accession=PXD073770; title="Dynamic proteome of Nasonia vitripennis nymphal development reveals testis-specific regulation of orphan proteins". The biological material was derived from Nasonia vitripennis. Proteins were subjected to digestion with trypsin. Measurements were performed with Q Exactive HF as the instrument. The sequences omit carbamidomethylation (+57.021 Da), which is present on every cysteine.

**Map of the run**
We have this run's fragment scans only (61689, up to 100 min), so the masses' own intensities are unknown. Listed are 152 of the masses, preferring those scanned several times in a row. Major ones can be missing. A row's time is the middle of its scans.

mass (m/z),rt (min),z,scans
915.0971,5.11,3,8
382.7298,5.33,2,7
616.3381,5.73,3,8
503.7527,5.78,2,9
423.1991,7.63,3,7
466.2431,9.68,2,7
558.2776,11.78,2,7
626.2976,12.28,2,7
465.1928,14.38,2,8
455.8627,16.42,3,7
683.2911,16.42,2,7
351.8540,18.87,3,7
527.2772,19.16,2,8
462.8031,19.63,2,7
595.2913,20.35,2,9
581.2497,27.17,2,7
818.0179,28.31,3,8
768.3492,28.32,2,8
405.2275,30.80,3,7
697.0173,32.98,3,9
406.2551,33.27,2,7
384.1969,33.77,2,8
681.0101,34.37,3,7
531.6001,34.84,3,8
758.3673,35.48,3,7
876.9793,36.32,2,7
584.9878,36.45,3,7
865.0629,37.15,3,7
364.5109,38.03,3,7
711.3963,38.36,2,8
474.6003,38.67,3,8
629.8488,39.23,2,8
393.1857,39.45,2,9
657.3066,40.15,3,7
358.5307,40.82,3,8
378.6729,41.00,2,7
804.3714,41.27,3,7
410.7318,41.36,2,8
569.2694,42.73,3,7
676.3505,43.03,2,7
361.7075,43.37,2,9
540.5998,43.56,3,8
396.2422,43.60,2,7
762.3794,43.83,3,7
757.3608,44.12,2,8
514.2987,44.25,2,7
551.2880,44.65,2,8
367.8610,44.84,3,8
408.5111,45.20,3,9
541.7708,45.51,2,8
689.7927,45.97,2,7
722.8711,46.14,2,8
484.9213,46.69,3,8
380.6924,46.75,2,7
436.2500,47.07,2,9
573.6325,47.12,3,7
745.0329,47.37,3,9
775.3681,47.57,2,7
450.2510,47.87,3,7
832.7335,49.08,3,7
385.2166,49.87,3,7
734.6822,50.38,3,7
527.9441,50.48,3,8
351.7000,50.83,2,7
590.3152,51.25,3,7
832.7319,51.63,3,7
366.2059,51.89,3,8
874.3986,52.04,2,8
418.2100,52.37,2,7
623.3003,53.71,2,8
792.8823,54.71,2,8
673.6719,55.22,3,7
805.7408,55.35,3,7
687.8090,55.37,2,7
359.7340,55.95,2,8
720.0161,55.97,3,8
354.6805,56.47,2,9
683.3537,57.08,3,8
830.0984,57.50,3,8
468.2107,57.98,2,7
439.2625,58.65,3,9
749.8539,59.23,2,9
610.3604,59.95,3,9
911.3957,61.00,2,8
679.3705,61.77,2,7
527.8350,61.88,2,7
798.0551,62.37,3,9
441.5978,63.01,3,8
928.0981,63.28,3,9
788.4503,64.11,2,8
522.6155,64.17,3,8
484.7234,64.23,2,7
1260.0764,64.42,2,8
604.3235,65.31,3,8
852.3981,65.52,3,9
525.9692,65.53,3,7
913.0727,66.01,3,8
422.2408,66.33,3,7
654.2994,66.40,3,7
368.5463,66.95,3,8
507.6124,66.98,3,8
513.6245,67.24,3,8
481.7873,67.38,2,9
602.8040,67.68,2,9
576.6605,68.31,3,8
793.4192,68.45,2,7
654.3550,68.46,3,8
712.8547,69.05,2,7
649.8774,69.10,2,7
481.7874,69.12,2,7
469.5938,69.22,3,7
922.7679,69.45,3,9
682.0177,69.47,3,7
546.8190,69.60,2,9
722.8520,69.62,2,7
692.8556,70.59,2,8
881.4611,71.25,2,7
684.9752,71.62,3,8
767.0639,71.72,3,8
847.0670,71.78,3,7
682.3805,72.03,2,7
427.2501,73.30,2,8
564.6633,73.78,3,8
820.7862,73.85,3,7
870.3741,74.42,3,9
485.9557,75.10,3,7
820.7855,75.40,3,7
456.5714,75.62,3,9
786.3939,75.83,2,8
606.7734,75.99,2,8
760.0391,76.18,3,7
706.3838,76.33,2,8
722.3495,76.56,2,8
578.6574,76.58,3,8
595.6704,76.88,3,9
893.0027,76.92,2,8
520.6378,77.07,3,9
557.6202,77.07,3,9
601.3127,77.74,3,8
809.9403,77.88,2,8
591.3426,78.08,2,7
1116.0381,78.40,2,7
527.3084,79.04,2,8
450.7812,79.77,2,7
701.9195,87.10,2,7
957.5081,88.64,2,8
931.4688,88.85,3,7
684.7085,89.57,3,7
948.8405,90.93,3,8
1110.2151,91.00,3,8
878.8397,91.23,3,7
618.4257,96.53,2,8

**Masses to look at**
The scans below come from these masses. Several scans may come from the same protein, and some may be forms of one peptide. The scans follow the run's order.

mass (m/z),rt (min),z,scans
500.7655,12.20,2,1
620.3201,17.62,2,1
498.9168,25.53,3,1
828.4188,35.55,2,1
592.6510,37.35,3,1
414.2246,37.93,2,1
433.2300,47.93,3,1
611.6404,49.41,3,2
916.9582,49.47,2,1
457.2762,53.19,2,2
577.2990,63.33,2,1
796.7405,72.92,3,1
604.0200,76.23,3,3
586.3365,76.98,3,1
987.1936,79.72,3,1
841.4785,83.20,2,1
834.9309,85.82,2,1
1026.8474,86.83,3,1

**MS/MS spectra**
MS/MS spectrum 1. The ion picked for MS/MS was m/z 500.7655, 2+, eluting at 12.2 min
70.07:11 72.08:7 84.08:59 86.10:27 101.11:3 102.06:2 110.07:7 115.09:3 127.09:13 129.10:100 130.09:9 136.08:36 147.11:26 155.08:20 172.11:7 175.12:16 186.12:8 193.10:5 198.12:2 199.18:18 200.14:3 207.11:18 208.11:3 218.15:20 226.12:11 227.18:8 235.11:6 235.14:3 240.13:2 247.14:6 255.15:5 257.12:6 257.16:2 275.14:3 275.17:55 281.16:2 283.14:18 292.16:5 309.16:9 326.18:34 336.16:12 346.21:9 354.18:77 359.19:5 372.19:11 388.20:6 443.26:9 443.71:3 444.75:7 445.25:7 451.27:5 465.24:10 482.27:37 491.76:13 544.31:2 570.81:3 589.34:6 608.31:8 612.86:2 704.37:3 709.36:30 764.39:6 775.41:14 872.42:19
Fragment ions: y1 +R = 175.12, y4 +AQA = 445.25, y5 +Y = 608.31, y6 +T = 709.36, y7 +Y = 872.42, b2 +KY = 292.16, b2-17 = 275.14, a1 = 101.11, precursor-18(2+) = 491.76, immonium K-17 = 84.08, immonium Y = 136.08
Interpretation: KYTYAQAR
ID confidence: 90%

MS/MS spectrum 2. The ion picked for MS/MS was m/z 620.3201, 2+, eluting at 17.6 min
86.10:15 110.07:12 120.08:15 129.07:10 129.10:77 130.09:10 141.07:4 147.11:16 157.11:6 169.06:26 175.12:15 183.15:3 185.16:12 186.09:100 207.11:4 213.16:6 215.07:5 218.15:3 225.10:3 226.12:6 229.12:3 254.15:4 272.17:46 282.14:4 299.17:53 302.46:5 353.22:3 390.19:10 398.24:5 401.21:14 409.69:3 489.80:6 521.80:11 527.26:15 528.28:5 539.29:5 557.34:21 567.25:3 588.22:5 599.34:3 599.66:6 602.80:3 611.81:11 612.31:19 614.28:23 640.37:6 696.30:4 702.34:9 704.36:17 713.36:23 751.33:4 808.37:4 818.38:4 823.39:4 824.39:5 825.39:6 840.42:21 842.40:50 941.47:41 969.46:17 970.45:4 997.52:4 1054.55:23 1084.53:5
Fragment ions: y1 +K = 147.11, y3 +NE = 390.19, y4 +H = 527.26, y5 +S = 614.28, y6 +V = 713.36, y7 +E = 842.40, y8 +V = 941.47, y9 +L = 1054.55, b2 +GQ = 186.09, b3 +L = 299.17, b4 +V = 398.24, y1-18 = 129.10, y1-17 = 130.09, y7-18 = 824.39, y7-17 = 825.39, b2-17 = 169.06, b3-17 = 282.14, precursor-17(2+) = 611.81, internal LV-28 = 185.16, internal LV = 213.16, internal SH = 225.10, internal VE = 229.12, immonium L/I = 86.10, immonium H = 110.07
Interpretation: GQLVEVSHNEK
ID confidence: 99%

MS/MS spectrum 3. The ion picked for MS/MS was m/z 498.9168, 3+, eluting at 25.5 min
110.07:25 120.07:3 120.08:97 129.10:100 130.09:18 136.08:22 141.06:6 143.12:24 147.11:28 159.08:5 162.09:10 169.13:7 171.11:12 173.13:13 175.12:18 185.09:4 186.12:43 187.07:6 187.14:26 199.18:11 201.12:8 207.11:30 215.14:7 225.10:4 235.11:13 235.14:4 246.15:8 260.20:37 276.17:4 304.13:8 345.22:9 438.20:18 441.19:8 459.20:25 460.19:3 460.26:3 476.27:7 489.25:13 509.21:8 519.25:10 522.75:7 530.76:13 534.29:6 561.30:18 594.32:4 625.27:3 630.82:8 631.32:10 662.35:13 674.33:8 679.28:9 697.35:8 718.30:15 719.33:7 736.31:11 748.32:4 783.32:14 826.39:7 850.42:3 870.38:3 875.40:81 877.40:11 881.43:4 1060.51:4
Fragment ions: y1 +R = 175.12, y2 +A = 246.15, y5 +GSE = 519.25, y6 +C = 679.28, y8 +PV = 875.40, y8(2+) = 438.20, y10 +GK = 1060.51, y10(2+) = 530.76, y12(2+) +SI = 630.82, y13(2+) +S = 674.33, b2 +FS = 235.11, b3-18 = 304.13, a2 = 207.11, immonium F = 120.08, y12(2+) iso1 = 631.32
Interpretation: FSSIGKPVCGSEAR
ID confidence: 99%

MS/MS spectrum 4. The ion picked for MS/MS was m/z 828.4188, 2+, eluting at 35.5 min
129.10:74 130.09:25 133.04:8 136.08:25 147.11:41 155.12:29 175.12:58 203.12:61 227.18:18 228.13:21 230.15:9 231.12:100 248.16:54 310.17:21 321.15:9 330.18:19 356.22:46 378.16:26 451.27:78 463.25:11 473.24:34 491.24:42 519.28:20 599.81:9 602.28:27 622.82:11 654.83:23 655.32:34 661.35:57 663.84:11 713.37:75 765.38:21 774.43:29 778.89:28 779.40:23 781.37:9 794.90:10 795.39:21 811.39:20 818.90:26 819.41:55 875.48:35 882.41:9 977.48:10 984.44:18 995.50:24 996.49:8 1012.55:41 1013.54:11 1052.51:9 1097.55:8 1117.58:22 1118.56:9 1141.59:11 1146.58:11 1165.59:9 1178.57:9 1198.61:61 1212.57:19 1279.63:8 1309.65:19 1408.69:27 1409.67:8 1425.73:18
Fragment ions: y1 +K = 147.11, y2 +T = 248.16, y4 +NE = 491.24, y6 +GL = 661.35, y7 +I = 774.43, y8 +T = 875.48, y9 +H = 1012.55, y10 +E = 1141.59, y11 +G = 1198.61, y11(2+) = 599.81, y12(2+) +Q = 663.84, y13 +V = 1425.73, y13(2+) = 713.37, y14(2+) +M = 778.89, b2 +VM = 231.12, b3 +V = 330.18, b7 = 781.37, b8 +T = 882.41, b9 +I = 995.50, b10 +G = 1052.51, b11 +L = 1165.59, b12 +N = 1279.63, b13 +E = 1408.69, y1-18 = 129.10, y1-17 = 130.09, y2-18 = 230.15, y4-18 = 473.24, y12-17 = 1309.65, y12-18(2+) = 654.83, y12-17(2+) = 655.32, b9-18 = 977.48, a2 = 203.12, precursor-18(2+) = 819.41, internal VQ = 228.13
Interpretation: VMVQGEHTIGLNETK
ID confidence: 90%

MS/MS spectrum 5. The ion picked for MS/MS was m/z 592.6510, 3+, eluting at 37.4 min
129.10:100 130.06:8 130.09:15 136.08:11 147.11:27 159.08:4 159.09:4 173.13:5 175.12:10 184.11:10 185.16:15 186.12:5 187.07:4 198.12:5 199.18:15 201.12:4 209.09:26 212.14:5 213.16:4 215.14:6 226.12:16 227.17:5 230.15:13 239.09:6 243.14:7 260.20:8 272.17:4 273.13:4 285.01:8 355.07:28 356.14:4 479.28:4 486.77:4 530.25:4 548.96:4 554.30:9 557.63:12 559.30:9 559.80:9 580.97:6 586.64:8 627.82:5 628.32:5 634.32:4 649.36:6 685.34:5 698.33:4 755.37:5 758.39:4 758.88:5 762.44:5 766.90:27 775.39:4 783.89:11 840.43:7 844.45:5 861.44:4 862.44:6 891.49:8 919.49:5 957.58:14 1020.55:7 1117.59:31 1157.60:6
Fragment ions: y1 +K = 147.11, y2 +I = 260.20, y5 +QNF = 649.36, y6 +I = 762.44, y7 +E = 891.49, y8 +E = 1020.55, y9 +P = 1117.59, y9(2+) = 559.30, y13(2+) = 766.90, y14(3+) +K = 554.30, b2 +NK = 243.14, b5 +GET = 530.25, b11(2+) = 627.82, b13(2+) +NF = 758.39, y1-18 = 129.10, y1-17 = 130.09, b2-17 = 226.12, a3 = 272.17, precursor-17(3+) = 586.64, internal PEE = 356.14, y9(2+) iso1 = 559.80, b11(2+) iso1 = 628.32, b13(2+) iso1 = 758.88
Interpretation: NKGETKPEEIQNFIK at M+1
ID confidence: 99%

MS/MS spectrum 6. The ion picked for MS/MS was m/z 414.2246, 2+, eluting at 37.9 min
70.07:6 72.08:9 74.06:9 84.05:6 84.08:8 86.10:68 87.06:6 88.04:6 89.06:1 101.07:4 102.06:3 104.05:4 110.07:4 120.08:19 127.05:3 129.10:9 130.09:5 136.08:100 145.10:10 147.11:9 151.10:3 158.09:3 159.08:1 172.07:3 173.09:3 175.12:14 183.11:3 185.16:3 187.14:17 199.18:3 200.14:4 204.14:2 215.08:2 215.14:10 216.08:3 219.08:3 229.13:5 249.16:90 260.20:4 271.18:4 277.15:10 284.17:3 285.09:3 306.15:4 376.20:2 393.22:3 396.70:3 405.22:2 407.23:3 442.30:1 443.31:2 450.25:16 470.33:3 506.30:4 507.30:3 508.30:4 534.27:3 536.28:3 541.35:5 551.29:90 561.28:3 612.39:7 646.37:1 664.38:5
Fragment ions: y1 +R = 175.12, y3 +FA = 393.22, y4 +G = 450.25, y5 +T = 551.29, y6 +I = 664.38, b2 +YI = 277.15, y1-17 = 158.09, y2-17 = 229.13, y3-17 = 376.20, y5-17 = 534.27, y6-18 = 646.37, a2 = 249.16, precursor-18(2+) = 405.22, internal TG = 159.08, internal IT-28 = 187.14, internal IT = 215.14, internal TGF = 306.15, immonium T = 74.06, immonium L/I = 86.10, immonium F = 120.08, immonium Y = 136.08
Interpretation: YITGFAR
ID confidence: 99%

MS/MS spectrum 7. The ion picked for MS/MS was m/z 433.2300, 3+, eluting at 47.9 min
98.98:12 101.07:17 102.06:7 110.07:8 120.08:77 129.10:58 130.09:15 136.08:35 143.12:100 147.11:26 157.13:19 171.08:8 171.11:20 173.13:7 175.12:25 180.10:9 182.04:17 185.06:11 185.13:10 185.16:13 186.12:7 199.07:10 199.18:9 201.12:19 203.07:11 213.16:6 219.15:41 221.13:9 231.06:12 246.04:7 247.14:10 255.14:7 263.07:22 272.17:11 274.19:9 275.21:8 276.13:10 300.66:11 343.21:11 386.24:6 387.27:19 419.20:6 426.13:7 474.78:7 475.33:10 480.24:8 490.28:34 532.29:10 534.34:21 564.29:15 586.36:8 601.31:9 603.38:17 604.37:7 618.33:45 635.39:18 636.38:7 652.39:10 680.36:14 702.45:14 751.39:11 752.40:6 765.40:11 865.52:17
Fragment ions: y1 +K = 147.11, y2 +K = 275.21, y4 +SL = 475.33, y5 +Q = 603.38, y6 +V = 702.45, y7 +Y = 865.52, y9(2+) +DM[Oxidation] = 564.29, b2 +GL = 171.11, y1-18 = 129.10, y1-17 = 130.09, y5-17 = 586.36, y9-64(2+) = 532.29, a2 = 143.12, internal DM[Oxidation]Y = 426.13, immonium Q = 101.07, immonium Y = 136.08
Interpretation: GLDM[Oxidation]YVQSLKK
ID confidence: 90%

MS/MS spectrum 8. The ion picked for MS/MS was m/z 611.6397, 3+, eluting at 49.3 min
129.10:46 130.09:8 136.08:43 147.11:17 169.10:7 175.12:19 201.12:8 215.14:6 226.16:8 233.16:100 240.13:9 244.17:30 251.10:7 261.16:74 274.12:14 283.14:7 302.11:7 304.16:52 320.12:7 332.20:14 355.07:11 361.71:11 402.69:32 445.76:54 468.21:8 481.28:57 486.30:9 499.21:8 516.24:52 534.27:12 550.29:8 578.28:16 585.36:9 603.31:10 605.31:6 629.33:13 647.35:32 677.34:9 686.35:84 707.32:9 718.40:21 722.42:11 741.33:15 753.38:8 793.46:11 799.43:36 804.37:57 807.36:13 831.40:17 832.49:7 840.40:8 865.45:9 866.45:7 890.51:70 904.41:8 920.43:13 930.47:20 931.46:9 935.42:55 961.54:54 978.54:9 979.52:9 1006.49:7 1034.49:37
Fragment ions: y1 +R = 175.12, y2 +E = 304.16, y4 +PD = 516.24, y5 +I = 629.33, y6 +G = 686.35, y7 +I = 799.43, b7 = 807.36, b9 +AG = 935.42, b9(2+) = 468.21, b10 +V = 1034.49, y4-17 = 499.21, a10 = 1006.49
Interpretation: THPNVEEAGVIGIPDER
ID confidence: 90%
Looks chimeric with: FIAPAHVELPK, 2+, precursor 611.35. Ions: y1 = 147.11, y2 = 244.17, b2 = 261.16, b3 = 332.20, b8 = 865.45, y8 = 890.51, y9 = 961.54, b9 = 978.54

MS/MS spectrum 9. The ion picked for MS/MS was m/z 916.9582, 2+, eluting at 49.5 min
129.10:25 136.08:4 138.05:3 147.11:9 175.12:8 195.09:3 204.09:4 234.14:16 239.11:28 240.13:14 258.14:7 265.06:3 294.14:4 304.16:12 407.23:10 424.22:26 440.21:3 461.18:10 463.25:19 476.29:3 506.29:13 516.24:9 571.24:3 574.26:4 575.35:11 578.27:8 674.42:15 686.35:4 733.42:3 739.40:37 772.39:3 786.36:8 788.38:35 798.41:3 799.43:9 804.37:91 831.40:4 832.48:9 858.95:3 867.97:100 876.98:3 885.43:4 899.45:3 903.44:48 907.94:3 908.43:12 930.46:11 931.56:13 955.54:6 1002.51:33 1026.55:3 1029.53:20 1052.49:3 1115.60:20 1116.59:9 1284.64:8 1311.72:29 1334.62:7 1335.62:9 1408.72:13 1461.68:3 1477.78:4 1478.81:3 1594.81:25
Same neutral mass as scan 8, at another charge and at about the same time. The peaks in common include that scan's y1, y2, y4, y6 and y7.
Fragment ions: y1 +R = 175.12, y2 +E = 304.16, y4 +PD = 516.24, y6 +GI = 686.35, y7 +I = 799.43, y10 +AGV = 1026.55, y12 +EE = 1284.64, y15 +PNV = 1594.81, b2 +TH = 239.11, precursor-18(2+) = 907.94, precursor-17(2+) = 908.43
Interpretation: THPNVEEAGVIGIPDER
ID confidence: 90%

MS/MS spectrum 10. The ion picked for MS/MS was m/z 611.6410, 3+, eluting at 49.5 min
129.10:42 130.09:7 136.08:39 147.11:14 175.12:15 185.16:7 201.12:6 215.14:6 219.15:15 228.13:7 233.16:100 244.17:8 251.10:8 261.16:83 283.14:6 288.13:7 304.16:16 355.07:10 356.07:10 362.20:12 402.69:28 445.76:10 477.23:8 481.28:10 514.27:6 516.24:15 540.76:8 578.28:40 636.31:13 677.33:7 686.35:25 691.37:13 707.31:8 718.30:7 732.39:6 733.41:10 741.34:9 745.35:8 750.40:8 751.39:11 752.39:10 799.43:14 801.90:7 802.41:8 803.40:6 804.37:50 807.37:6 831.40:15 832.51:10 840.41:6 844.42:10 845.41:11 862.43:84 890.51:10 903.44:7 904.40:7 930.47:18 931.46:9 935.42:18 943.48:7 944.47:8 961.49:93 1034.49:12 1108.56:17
The same neutral mass as scan 9, in a different charge state and at about the same time. The peaks in common include scan 9's y1, y2, y4, y6 and y7.
Fragment ions: y1 +R = 175.12, y2 +E = 304.16, y4 +PD = 516.24, y6 +GI = 686.35, y7 +I = 799.43, b7 = 807.37, b9 +AG = 935.42, b10 +V = 1034.49
Interpretation: THPNVEEAGVIGIPDER
ID confidence: 90%
Looks chimeric with: IFVGNLTDNTK, 2+, precursor 611.33. Ions: y1 = 147.11, b2 = 261.16, y3 = 362.20, y4 = 477.23, y5 = 578.28, y6 = 691.37, y8 = 862.43, y9 = 961.49, y10 = 1108.56

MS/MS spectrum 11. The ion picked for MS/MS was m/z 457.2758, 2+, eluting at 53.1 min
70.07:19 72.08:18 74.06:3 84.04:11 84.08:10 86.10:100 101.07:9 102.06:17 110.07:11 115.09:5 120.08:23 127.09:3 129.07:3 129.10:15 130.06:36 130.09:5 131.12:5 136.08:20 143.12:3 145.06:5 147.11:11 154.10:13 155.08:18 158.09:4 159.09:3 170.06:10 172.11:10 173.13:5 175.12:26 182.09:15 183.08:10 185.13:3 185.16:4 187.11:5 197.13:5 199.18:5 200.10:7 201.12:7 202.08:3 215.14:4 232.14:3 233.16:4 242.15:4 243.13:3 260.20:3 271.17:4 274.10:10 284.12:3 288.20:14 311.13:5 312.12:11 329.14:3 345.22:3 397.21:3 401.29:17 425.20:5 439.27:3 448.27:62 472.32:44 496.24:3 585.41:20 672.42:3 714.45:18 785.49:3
Fragment ions: y1 +R = 175.12, y2 +L = 288.20, y3 +L = 401.29, y4 +A = 472.32, y5 +L = 585.41, y6 +E = 714.45, y7 +A = 785.49, b2 +QA = 200.10, b3 +E = 329.14, y1-17 = 158.09, y2-17 = 271.17, b2-18 = 182.09, b2-17 = 183.08, b3-18 = 311.13, b3-17 = 312.12, b4-17 = 425.20, b5-17 = 496.24, a1 = 101.07, a2 = 172.11, precursor-18(2+) = 448.27, internal LA = 185.13, internal EL-28 = 215.14, internal EL = 243.13, immonium E-18 = 84.04, immonium L/I = 86.10, immonium E = 102.06
Interpretation: QAELALLR
ID confidence: 99%

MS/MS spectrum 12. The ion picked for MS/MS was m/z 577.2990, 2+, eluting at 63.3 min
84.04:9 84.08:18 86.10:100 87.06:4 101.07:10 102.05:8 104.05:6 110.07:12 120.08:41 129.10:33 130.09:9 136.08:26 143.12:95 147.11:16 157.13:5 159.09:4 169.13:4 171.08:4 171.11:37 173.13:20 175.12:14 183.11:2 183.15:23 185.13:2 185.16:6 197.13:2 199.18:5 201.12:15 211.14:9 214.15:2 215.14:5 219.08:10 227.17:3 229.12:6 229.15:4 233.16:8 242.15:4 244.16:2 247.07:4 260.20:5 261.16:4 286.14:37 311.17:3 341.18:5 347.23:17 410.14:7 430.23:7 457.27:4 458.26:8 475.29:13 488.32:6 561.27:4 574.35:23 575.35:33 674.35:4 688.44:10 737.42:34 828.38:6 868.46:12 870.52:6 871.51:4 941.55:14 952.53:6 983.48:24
Fragment ions: y1 +K = 147.11, y2 +L = 260.20, y3 +S = 347.23, y4 +Q = 475.29, y5 +V = 574.35, y6 +Y = 737.42, y7 +M = 868.46, y8 +D = 983.48, b2 +GL = 171.11, b3 +D = 286.14, y1-18 = 129.10, y1-17 = 130.09, y4-18 = 457.27, y4-17 = 458.26, a2 = 143.12, internal SL-28 = 173.13, internal SL-18 = 183.11, internal SL = 201.12, internal DM-28 = 219.08, internal LD = 229.12, internal DM = 247.07, internal DMY = 410.14, immonium Q-17 = 84.04, immonium K-17 = 84.08, immonium L/I = 86.10, immonium Q = 101.07, immonium M = 104.05, immonium Y = 136.08
Interpretation: GLDMYVQSLK
ID confidence: 99%

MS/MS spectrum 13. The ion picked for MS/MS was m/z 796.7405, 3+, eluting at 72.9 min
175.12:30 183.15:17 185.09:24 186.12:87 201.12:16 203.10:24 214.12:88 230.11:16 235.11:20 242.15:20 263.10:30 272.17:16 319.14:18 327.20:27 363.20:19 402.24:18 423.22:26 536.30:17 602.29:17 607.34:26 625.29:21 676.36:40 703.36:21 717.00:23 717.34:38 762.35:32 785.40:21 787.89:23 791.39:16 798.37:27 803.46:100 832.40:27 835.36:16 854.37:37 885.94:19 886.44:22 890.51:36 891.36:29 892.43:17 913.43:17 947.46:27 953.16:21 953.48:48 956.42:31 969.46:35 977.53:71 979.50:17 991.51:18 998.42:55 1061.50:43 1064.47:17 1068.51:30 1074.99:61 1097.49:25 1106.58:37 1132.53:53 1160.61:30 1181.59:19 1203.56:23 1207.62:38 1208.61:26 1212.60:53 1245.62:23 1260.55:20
Fragment ions: y3 +FEK = 423.22, y4 +L = 536.30, y5 +A = 607.34, y7 +PV = 803.46, y7(2+) = 402.24, y8 +S = 890.51, y9 +S = 977.53, y10 +E = 1106.58, y11 +T = 1207.62, b7 = 791.39, b10 +GYG = 1068.51, b11 +L = 1181.59, b4-18(2+) = 214.12
Interpretation: SKTQFAQGYGLTESSPVALFEK
ID confidence: 90%

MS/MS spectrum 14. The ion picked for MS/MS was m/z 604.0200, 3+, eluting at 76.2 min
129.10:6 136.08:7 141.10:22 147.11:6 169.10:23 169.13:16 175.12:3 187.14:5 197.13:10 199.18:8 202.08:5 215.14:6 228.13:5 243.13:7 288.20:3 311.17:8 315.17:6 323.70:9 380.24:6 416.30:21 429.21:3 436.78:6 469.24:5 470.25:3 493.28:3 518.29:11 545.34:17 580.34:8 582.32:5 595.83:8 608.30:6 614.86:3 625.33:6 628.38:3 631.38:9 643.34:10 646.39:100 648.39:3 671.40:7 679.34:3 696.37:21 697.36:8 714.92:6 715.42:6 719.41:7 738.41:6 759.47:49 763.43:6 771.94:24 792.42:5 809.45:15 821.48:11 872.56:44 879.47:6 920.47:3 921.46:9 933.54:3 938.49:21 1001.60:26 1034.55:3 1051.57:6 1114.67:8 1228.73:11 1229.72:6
Fragment ions: y1 +K = 147.11, y3 +LR = 416.30, y4 +E = 545.34, y5 +T = 646.39, y5(2+) = 323.70, y6 +I = 759.47, y6(2+) = 380.24, y7 +L = 872.56, y7(2+) = 436.78, y8 +E = 1001.60, y9 +L = 1114.67, y10 +N = 1228.73, y10(2+) = 614.86, y11(2+) +L = 671.40, y12(2+) +S = 714.92, y13(2+) +N = 771.94, y14(2+) +V = 821.48, y15(3+) +P = 580.34, b2 +AP = 169.10, b5 +VNS = 469.24, b6 +L = 582.32, b7 +N = 696.37, b8 +L = 809.45, b9 +E = 938.49, b10 +L = 1051.57, y1-18 = 129.10, y5-18 = 628.38, y13-17(2+) = 763.43, b7-17 = 679.34, b8-17 = 792.42, b9-18 = 920.47, b9-17 = 921.46, b10-17 = 1034.55, a2 = 141.10, internal PV-28 = 169.13, internal IT-28 = 187.14, internal PV = 197.13, internal NS = 202.08, internal IT = 215.14, internal LN = 228.13, internal LE = 243.13, internal PVN = 311.17, internal NSL = 315.17, internal NSLN = 429.21, internal PVNSLN = 625.33, y12(2+) iso1 = 715.42
Interpretation: APVNSLNLELITELRK
ID confidence: 99%

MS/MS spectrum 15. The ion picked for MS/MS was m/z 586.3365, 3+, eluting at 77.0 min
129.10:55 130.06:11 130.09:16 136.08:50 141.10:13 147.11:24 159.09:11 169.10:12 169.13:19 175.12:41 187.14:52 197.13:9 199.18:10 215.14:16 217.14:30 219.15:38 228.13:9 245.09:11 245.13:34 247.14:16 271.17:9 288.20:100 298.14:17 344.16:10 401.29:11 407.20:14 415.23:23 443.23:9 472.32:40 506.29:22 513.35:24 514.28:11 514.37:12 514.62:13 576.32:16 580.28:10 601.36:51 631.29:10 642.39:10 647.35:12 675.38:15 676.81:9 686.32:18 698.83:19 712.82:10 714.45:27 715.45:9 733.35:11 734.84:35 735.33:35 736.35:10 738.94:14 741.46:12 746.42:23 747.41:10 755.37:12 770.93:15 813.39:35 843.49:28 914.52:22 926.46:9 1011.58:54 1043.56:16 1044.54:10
Fragment ions: y1 +R = 175.12, y2 +L = 288.20, y3 +L = 401.29, y4 +A = 472.32, y5 +E = 601.36, y6 +L = 714.45, y7 +E = 843.49, y9 +PA = 1011.58, y9(2+) = 506.29, b5 = 576.32, b6 +V = 675.38, b7 +A = 746.42, b9 +PA = 914.52, b10 +E = 1043.56, y2-17 = 271.17, internal PAE = 298.14, immonium Y = 136.08
Interpretation: VKGYQVAPAELEALLR
ID confidence: 99%

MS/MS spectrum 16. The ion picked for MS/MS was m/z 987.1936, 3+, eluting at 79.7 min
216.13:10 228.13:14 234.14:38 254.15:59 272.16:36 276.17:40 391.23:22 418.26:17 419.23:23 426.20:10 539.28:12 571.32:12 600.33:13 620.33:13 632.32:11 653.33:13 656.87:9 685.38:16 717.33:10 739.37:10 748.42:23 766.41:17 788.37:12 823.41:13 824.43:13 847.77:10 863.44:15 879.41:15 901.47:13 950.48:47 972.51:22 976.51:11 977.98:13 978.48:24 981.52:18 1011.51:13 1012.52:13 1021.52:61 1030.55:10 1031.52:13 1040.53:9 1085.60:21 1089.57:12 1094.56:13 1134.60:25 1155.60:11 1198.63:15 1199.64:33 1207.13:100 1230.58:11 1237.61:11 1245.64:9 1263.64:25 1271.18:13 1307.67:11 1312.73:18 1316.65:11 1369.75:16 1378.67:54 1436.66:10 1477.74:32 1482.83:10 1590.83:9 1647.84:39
Fragment ions: y2 +SK = 234.14, y4 +AI = 418.26, y6 +SD = 620.33, y7 +K = 748.42, y8 +D = 863.44, y9 +S = 950.48, y10 +A = 1021.52, y11 +L = 1134.60, y12 +E = 1263.64, y12(2+) = 632.32, y13 +D = 1378.67, y14 +V = 1477.74, y14(2+) = 739.37, y15 +L = 1590.83, y16 +G = 1647.84, y16(2+) = 824.43, y21(2+) = 1094.56, y23(2+) +PQ = 1207.13, y24(2+) +K = 1271.18, b3 +GTL = 272.16, b4 +F = 419.23, b8 = 901.47, b9 +A = 972.51, b10 +L = 1085.60, b11 +N = 1199.64, b11(2+) = 600.33, b12 +I = 1312.73, b12(2+) = 656.87, b13 +G = 1369.75, b13(2+) = 685.38, b14 +L = 1482.83, y2-18 = 216.13, y12-18 = 1245.64, y23-17(2+) = 1198.63, b3-18 = 254.15, a4 = 391.23, precursor-17(3+) = 981.52, internal LN = 228.13, internal FK = 276.17, internal PQEA = 426.20, internal PQEAL = 539.28, internal PQEALN = 653.33
Interpretation: GTLFKPQEALNIGLVDELASDKSDAISK
ID confidence: 99%

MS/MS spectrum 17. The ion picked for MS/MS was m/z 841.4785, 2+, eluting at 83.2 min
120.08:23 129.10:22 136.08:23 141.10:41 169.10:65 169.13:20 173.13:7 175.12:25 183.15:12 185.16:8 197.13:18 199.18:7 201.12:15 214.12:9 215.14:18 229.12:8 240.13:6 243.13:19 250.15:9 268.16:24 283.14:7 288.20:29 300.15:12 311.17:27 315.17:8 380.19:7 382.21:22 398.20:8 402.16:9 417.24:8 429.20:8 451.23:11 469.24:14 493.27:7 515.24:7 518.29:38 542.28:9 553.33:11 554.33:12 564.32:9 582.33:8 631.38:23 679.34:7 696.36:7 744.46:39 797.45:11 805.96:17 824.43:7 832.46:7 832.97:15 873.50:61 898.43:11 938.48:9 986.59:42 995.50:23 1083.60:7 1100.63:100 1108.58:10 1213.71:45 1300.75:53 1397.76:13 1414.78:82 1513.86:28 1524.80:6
Compared with scan 14, the neutral mass is about 128.10 Da lighter. The peaks in common include that scan's b2, b5, b6, b7 and b9. Moved by the same mass: that scan's y3 to 288.20 (y2 here), y4 to 417.24 (y3 here), y5 to 518.29 (y4 here), y6 to 631.38 (y5 here), y7 to 744.46 (y6 here).
Fragment ions: y1 +R = 175.12, y2 +L = 288.20, y3 +E = 417.24, y4 +T = 518.29, y5 +I = 631.38, y6 +L = 744.46, y7 +E = 873.50, y8 +L = 986.59, y9 +N = 1100.63, y10 +L = 1213.71, y11 +S = 1300.75, y12 +N = 1414.78, y13 +V = 1513.86, y14(2+) +P = 805.96, b2 +AP = 169.10, b3 +V = 268.16, b4 +N = 382.21, b5 +S = 469.24, b6 +L = 582.33, b7 +N = 696.36, b9 +LE = 938.48, y9-17 = 1083.60, y12-17 = 1397.76, y14-17(2+) = 797.45, b3-18 = 250.15, b5-18 = 451.23, b6-18 = 564.32, b7-17 = 679.34, a2 = 141.10, a6 = 554.33, precursor-18(2+) = 832.46, precursor-17(2+) = 832.97, internal PV-28 = 169.13, internal SL-28 = 173.13, internal PV = 197.13, internal SL = 201.12, internal VN = 214.12, internal IT = 215.14, internal LE = 243.13, internal PVN = 311.17, internal NSL = 315.17, internal PVNS = 398.20
Interpretation: APVNSLNLELITELR
ID confidence: 99%

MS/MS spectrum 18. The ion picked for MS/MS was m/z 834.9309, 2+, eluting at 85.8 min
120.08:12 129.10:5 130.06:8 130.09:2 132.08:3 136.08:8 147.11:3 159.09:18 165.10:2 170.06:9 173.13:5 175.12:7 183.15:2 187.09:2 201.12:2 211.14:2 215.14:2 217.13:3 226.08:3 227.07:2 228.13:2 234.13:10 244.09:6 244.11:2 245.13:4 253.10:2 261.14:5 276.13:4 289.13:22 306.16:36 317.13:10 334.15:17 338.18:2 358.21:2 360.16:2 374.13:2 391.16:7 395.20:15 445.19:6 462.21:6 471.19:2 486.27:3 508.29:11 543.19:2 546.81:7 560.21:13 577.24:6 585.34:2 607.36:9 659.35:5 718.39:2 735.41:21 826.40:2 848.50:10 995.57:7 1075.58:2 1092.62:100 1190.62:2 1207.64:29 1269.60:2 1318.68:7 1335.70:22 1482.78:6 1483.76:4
Fragment ions: y1 +R = 175.12, y2 +Y = 338.18, y3 +G = 395.20, y4 +I = 508.29, y5 +V = 607.36, y6 +Q = 735.41, y7 +I = 848.50, y8 +F = 995.57, y9 +P = 1092.62, y9(2+) = 546.81, y10 +D = 1207.64, y11 +Q = 1335.70, y12 +F = 1482.78, b2 +WF = 334.15, b3 +Q = 462.21, b4 +D = 577.24, y6-17 = 718.39, y10-17 = 1190.62, y11-17 = 1318.68, y11-18(2+) = 659.35, b3-17 = 445.19, b4-17 = 560.21, a2 = 306.16, internal PF-28 = 217.13, internal QV = 228.13, internal PF = 245.13, internal FQ = 276.13, internal PFI = 358.21, internal DPF = 360.16, internal FQD = 391.16, internal PFIQ = 486.27, internal PFIQV = 585.34, immonium F = 120.08, immonium Y = 136.08, immonium W = 159.09
Interpretation: WFQDPFIQVIGYR
ID confidence: 99%

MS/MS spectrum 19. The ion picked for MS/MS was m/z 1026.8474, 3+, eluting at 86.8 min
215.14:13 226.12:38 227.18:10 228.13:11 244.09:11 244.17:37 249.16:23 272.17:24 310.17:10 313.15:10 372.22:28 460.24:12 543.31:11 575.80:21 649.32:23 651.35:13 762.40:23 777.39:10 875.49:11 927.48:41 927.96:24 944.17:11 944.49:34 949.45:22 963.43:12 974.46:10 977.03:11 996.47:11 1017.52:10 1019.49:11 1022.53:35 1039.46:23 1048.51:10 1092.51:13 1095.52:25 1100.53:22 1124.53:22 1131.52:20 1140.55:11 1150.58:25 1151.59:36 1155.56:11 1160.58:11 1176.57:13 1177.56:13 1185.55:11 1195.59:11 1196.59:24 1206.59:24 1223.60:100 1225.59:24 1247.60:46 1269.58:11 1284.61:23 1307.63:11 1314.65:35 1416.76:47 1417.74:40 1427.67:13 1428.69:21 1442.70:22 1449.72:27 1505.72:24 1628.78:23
Fragment ions: nothing assigned
Interpretation: no peptide assigned

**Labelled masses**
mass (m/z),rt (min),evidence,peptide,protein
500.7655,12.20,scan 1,KYTYAQAR,Luciferin 4-monooxygenase (A0A7M7IRQ6)
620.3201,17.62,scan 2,GQLVEVSHNEK,"Enoyl-CoA delta isomerase 1, mitochondrial (A0A7M7Q8H0)"
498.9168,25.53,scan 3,FSSIGKPVCGSEAR,Luciferin 4-monooxygenase (A0A7M7IRQ6)
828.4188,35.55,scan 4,VMVQGEHTIGLNETK,"Enoyl-CoA delta isomerase 1, mitochondrial (A0A7M7Q8H0)"
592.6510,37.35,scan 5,NKGETKPEEIQNFIK at M+1,Luciferin 4-monooxygenase (A0A7M7IRQ6)
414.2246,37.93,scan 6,YITGFAR,"Enoyl-CoA delta isomerase 1, mitochondrial (A0A7M7Q8H0)"
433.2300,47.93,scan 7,GLDM[Oxidation]YVQSLKK,"Enoyl-CoA delta isomerase 1, mitochondrial (A0A7M7Q8H0)"
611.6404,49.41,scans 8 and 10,THPNVEEAGVIGIPDER,Luciferin 4-monooxygenase (A0A7M7IRQ6)
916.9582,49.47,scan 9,THPNVEEAGVIGIPDER,Luciferin 4-monooxygenase (A0A7M7IRQ6)
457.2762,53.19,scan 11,QAELALLR,"Enoyl-CoA delta isomerase 1, mitochondrial (A0A7M7Q8H0)"
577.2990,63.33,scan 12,GLDMYVQSLK,"Enoyl-CoA delta isomerase 1, mitochondrial (A0A7M7Q8H0)"
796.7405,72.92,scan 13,SKTQFAQGYGLTESSPVALFEK,Luciferin 4-monooxygenase (A0A7M7IRQ6)
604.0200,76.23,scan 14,APVNSLNLELITELRK,"Enoyl-CoA delta isomerase 1, mitochondrial (A0A7M7Q8H0)"
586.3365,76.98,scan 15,VKGYQVAPAELEALLR,Luciferin 4-monooxygenase (A0A7M7IRQ6)
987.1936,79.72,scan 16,GTLFKPQEALNIGLVDELASDKSDAISK,"Enoyl-CoA delta isomerase 1, mitochondrial (A0A7M7Q8H0)"
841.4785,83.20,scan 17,APVNSLNLELITELR,"Enoyl-CoA delta isomerase 1, mitochondrial (A0A7M7Q8H0)"
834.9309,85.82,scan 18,WFQDPFIQVIGYR,"Enoyl-CoA delta isomerase 1, mitochondrial (A0A7M7Q8H0)"
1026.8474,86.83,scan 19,no label,-

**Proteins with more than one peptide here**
- Scans 1, 3, 5, 8, 9, 10, 13 and 15: 6 peptides of Luciferin 4-monooxygenase (A0A7M7IRQ6). These scans cover residues 87-94, 376-397, 402-415, 487-519 and 532-546 of its 583 residues.
- Scans 2, 4, 6, 7, 11, 12, 14, 16, 17 and 18: 10 peptides of Enoyl-CoA delta isomerase 1, mitochondrial (A0A7M7Q8H0). These scans cover residues 52-62, 73-88, 172-186, 194-242, 246-252 and 296-306 of its 309 residues.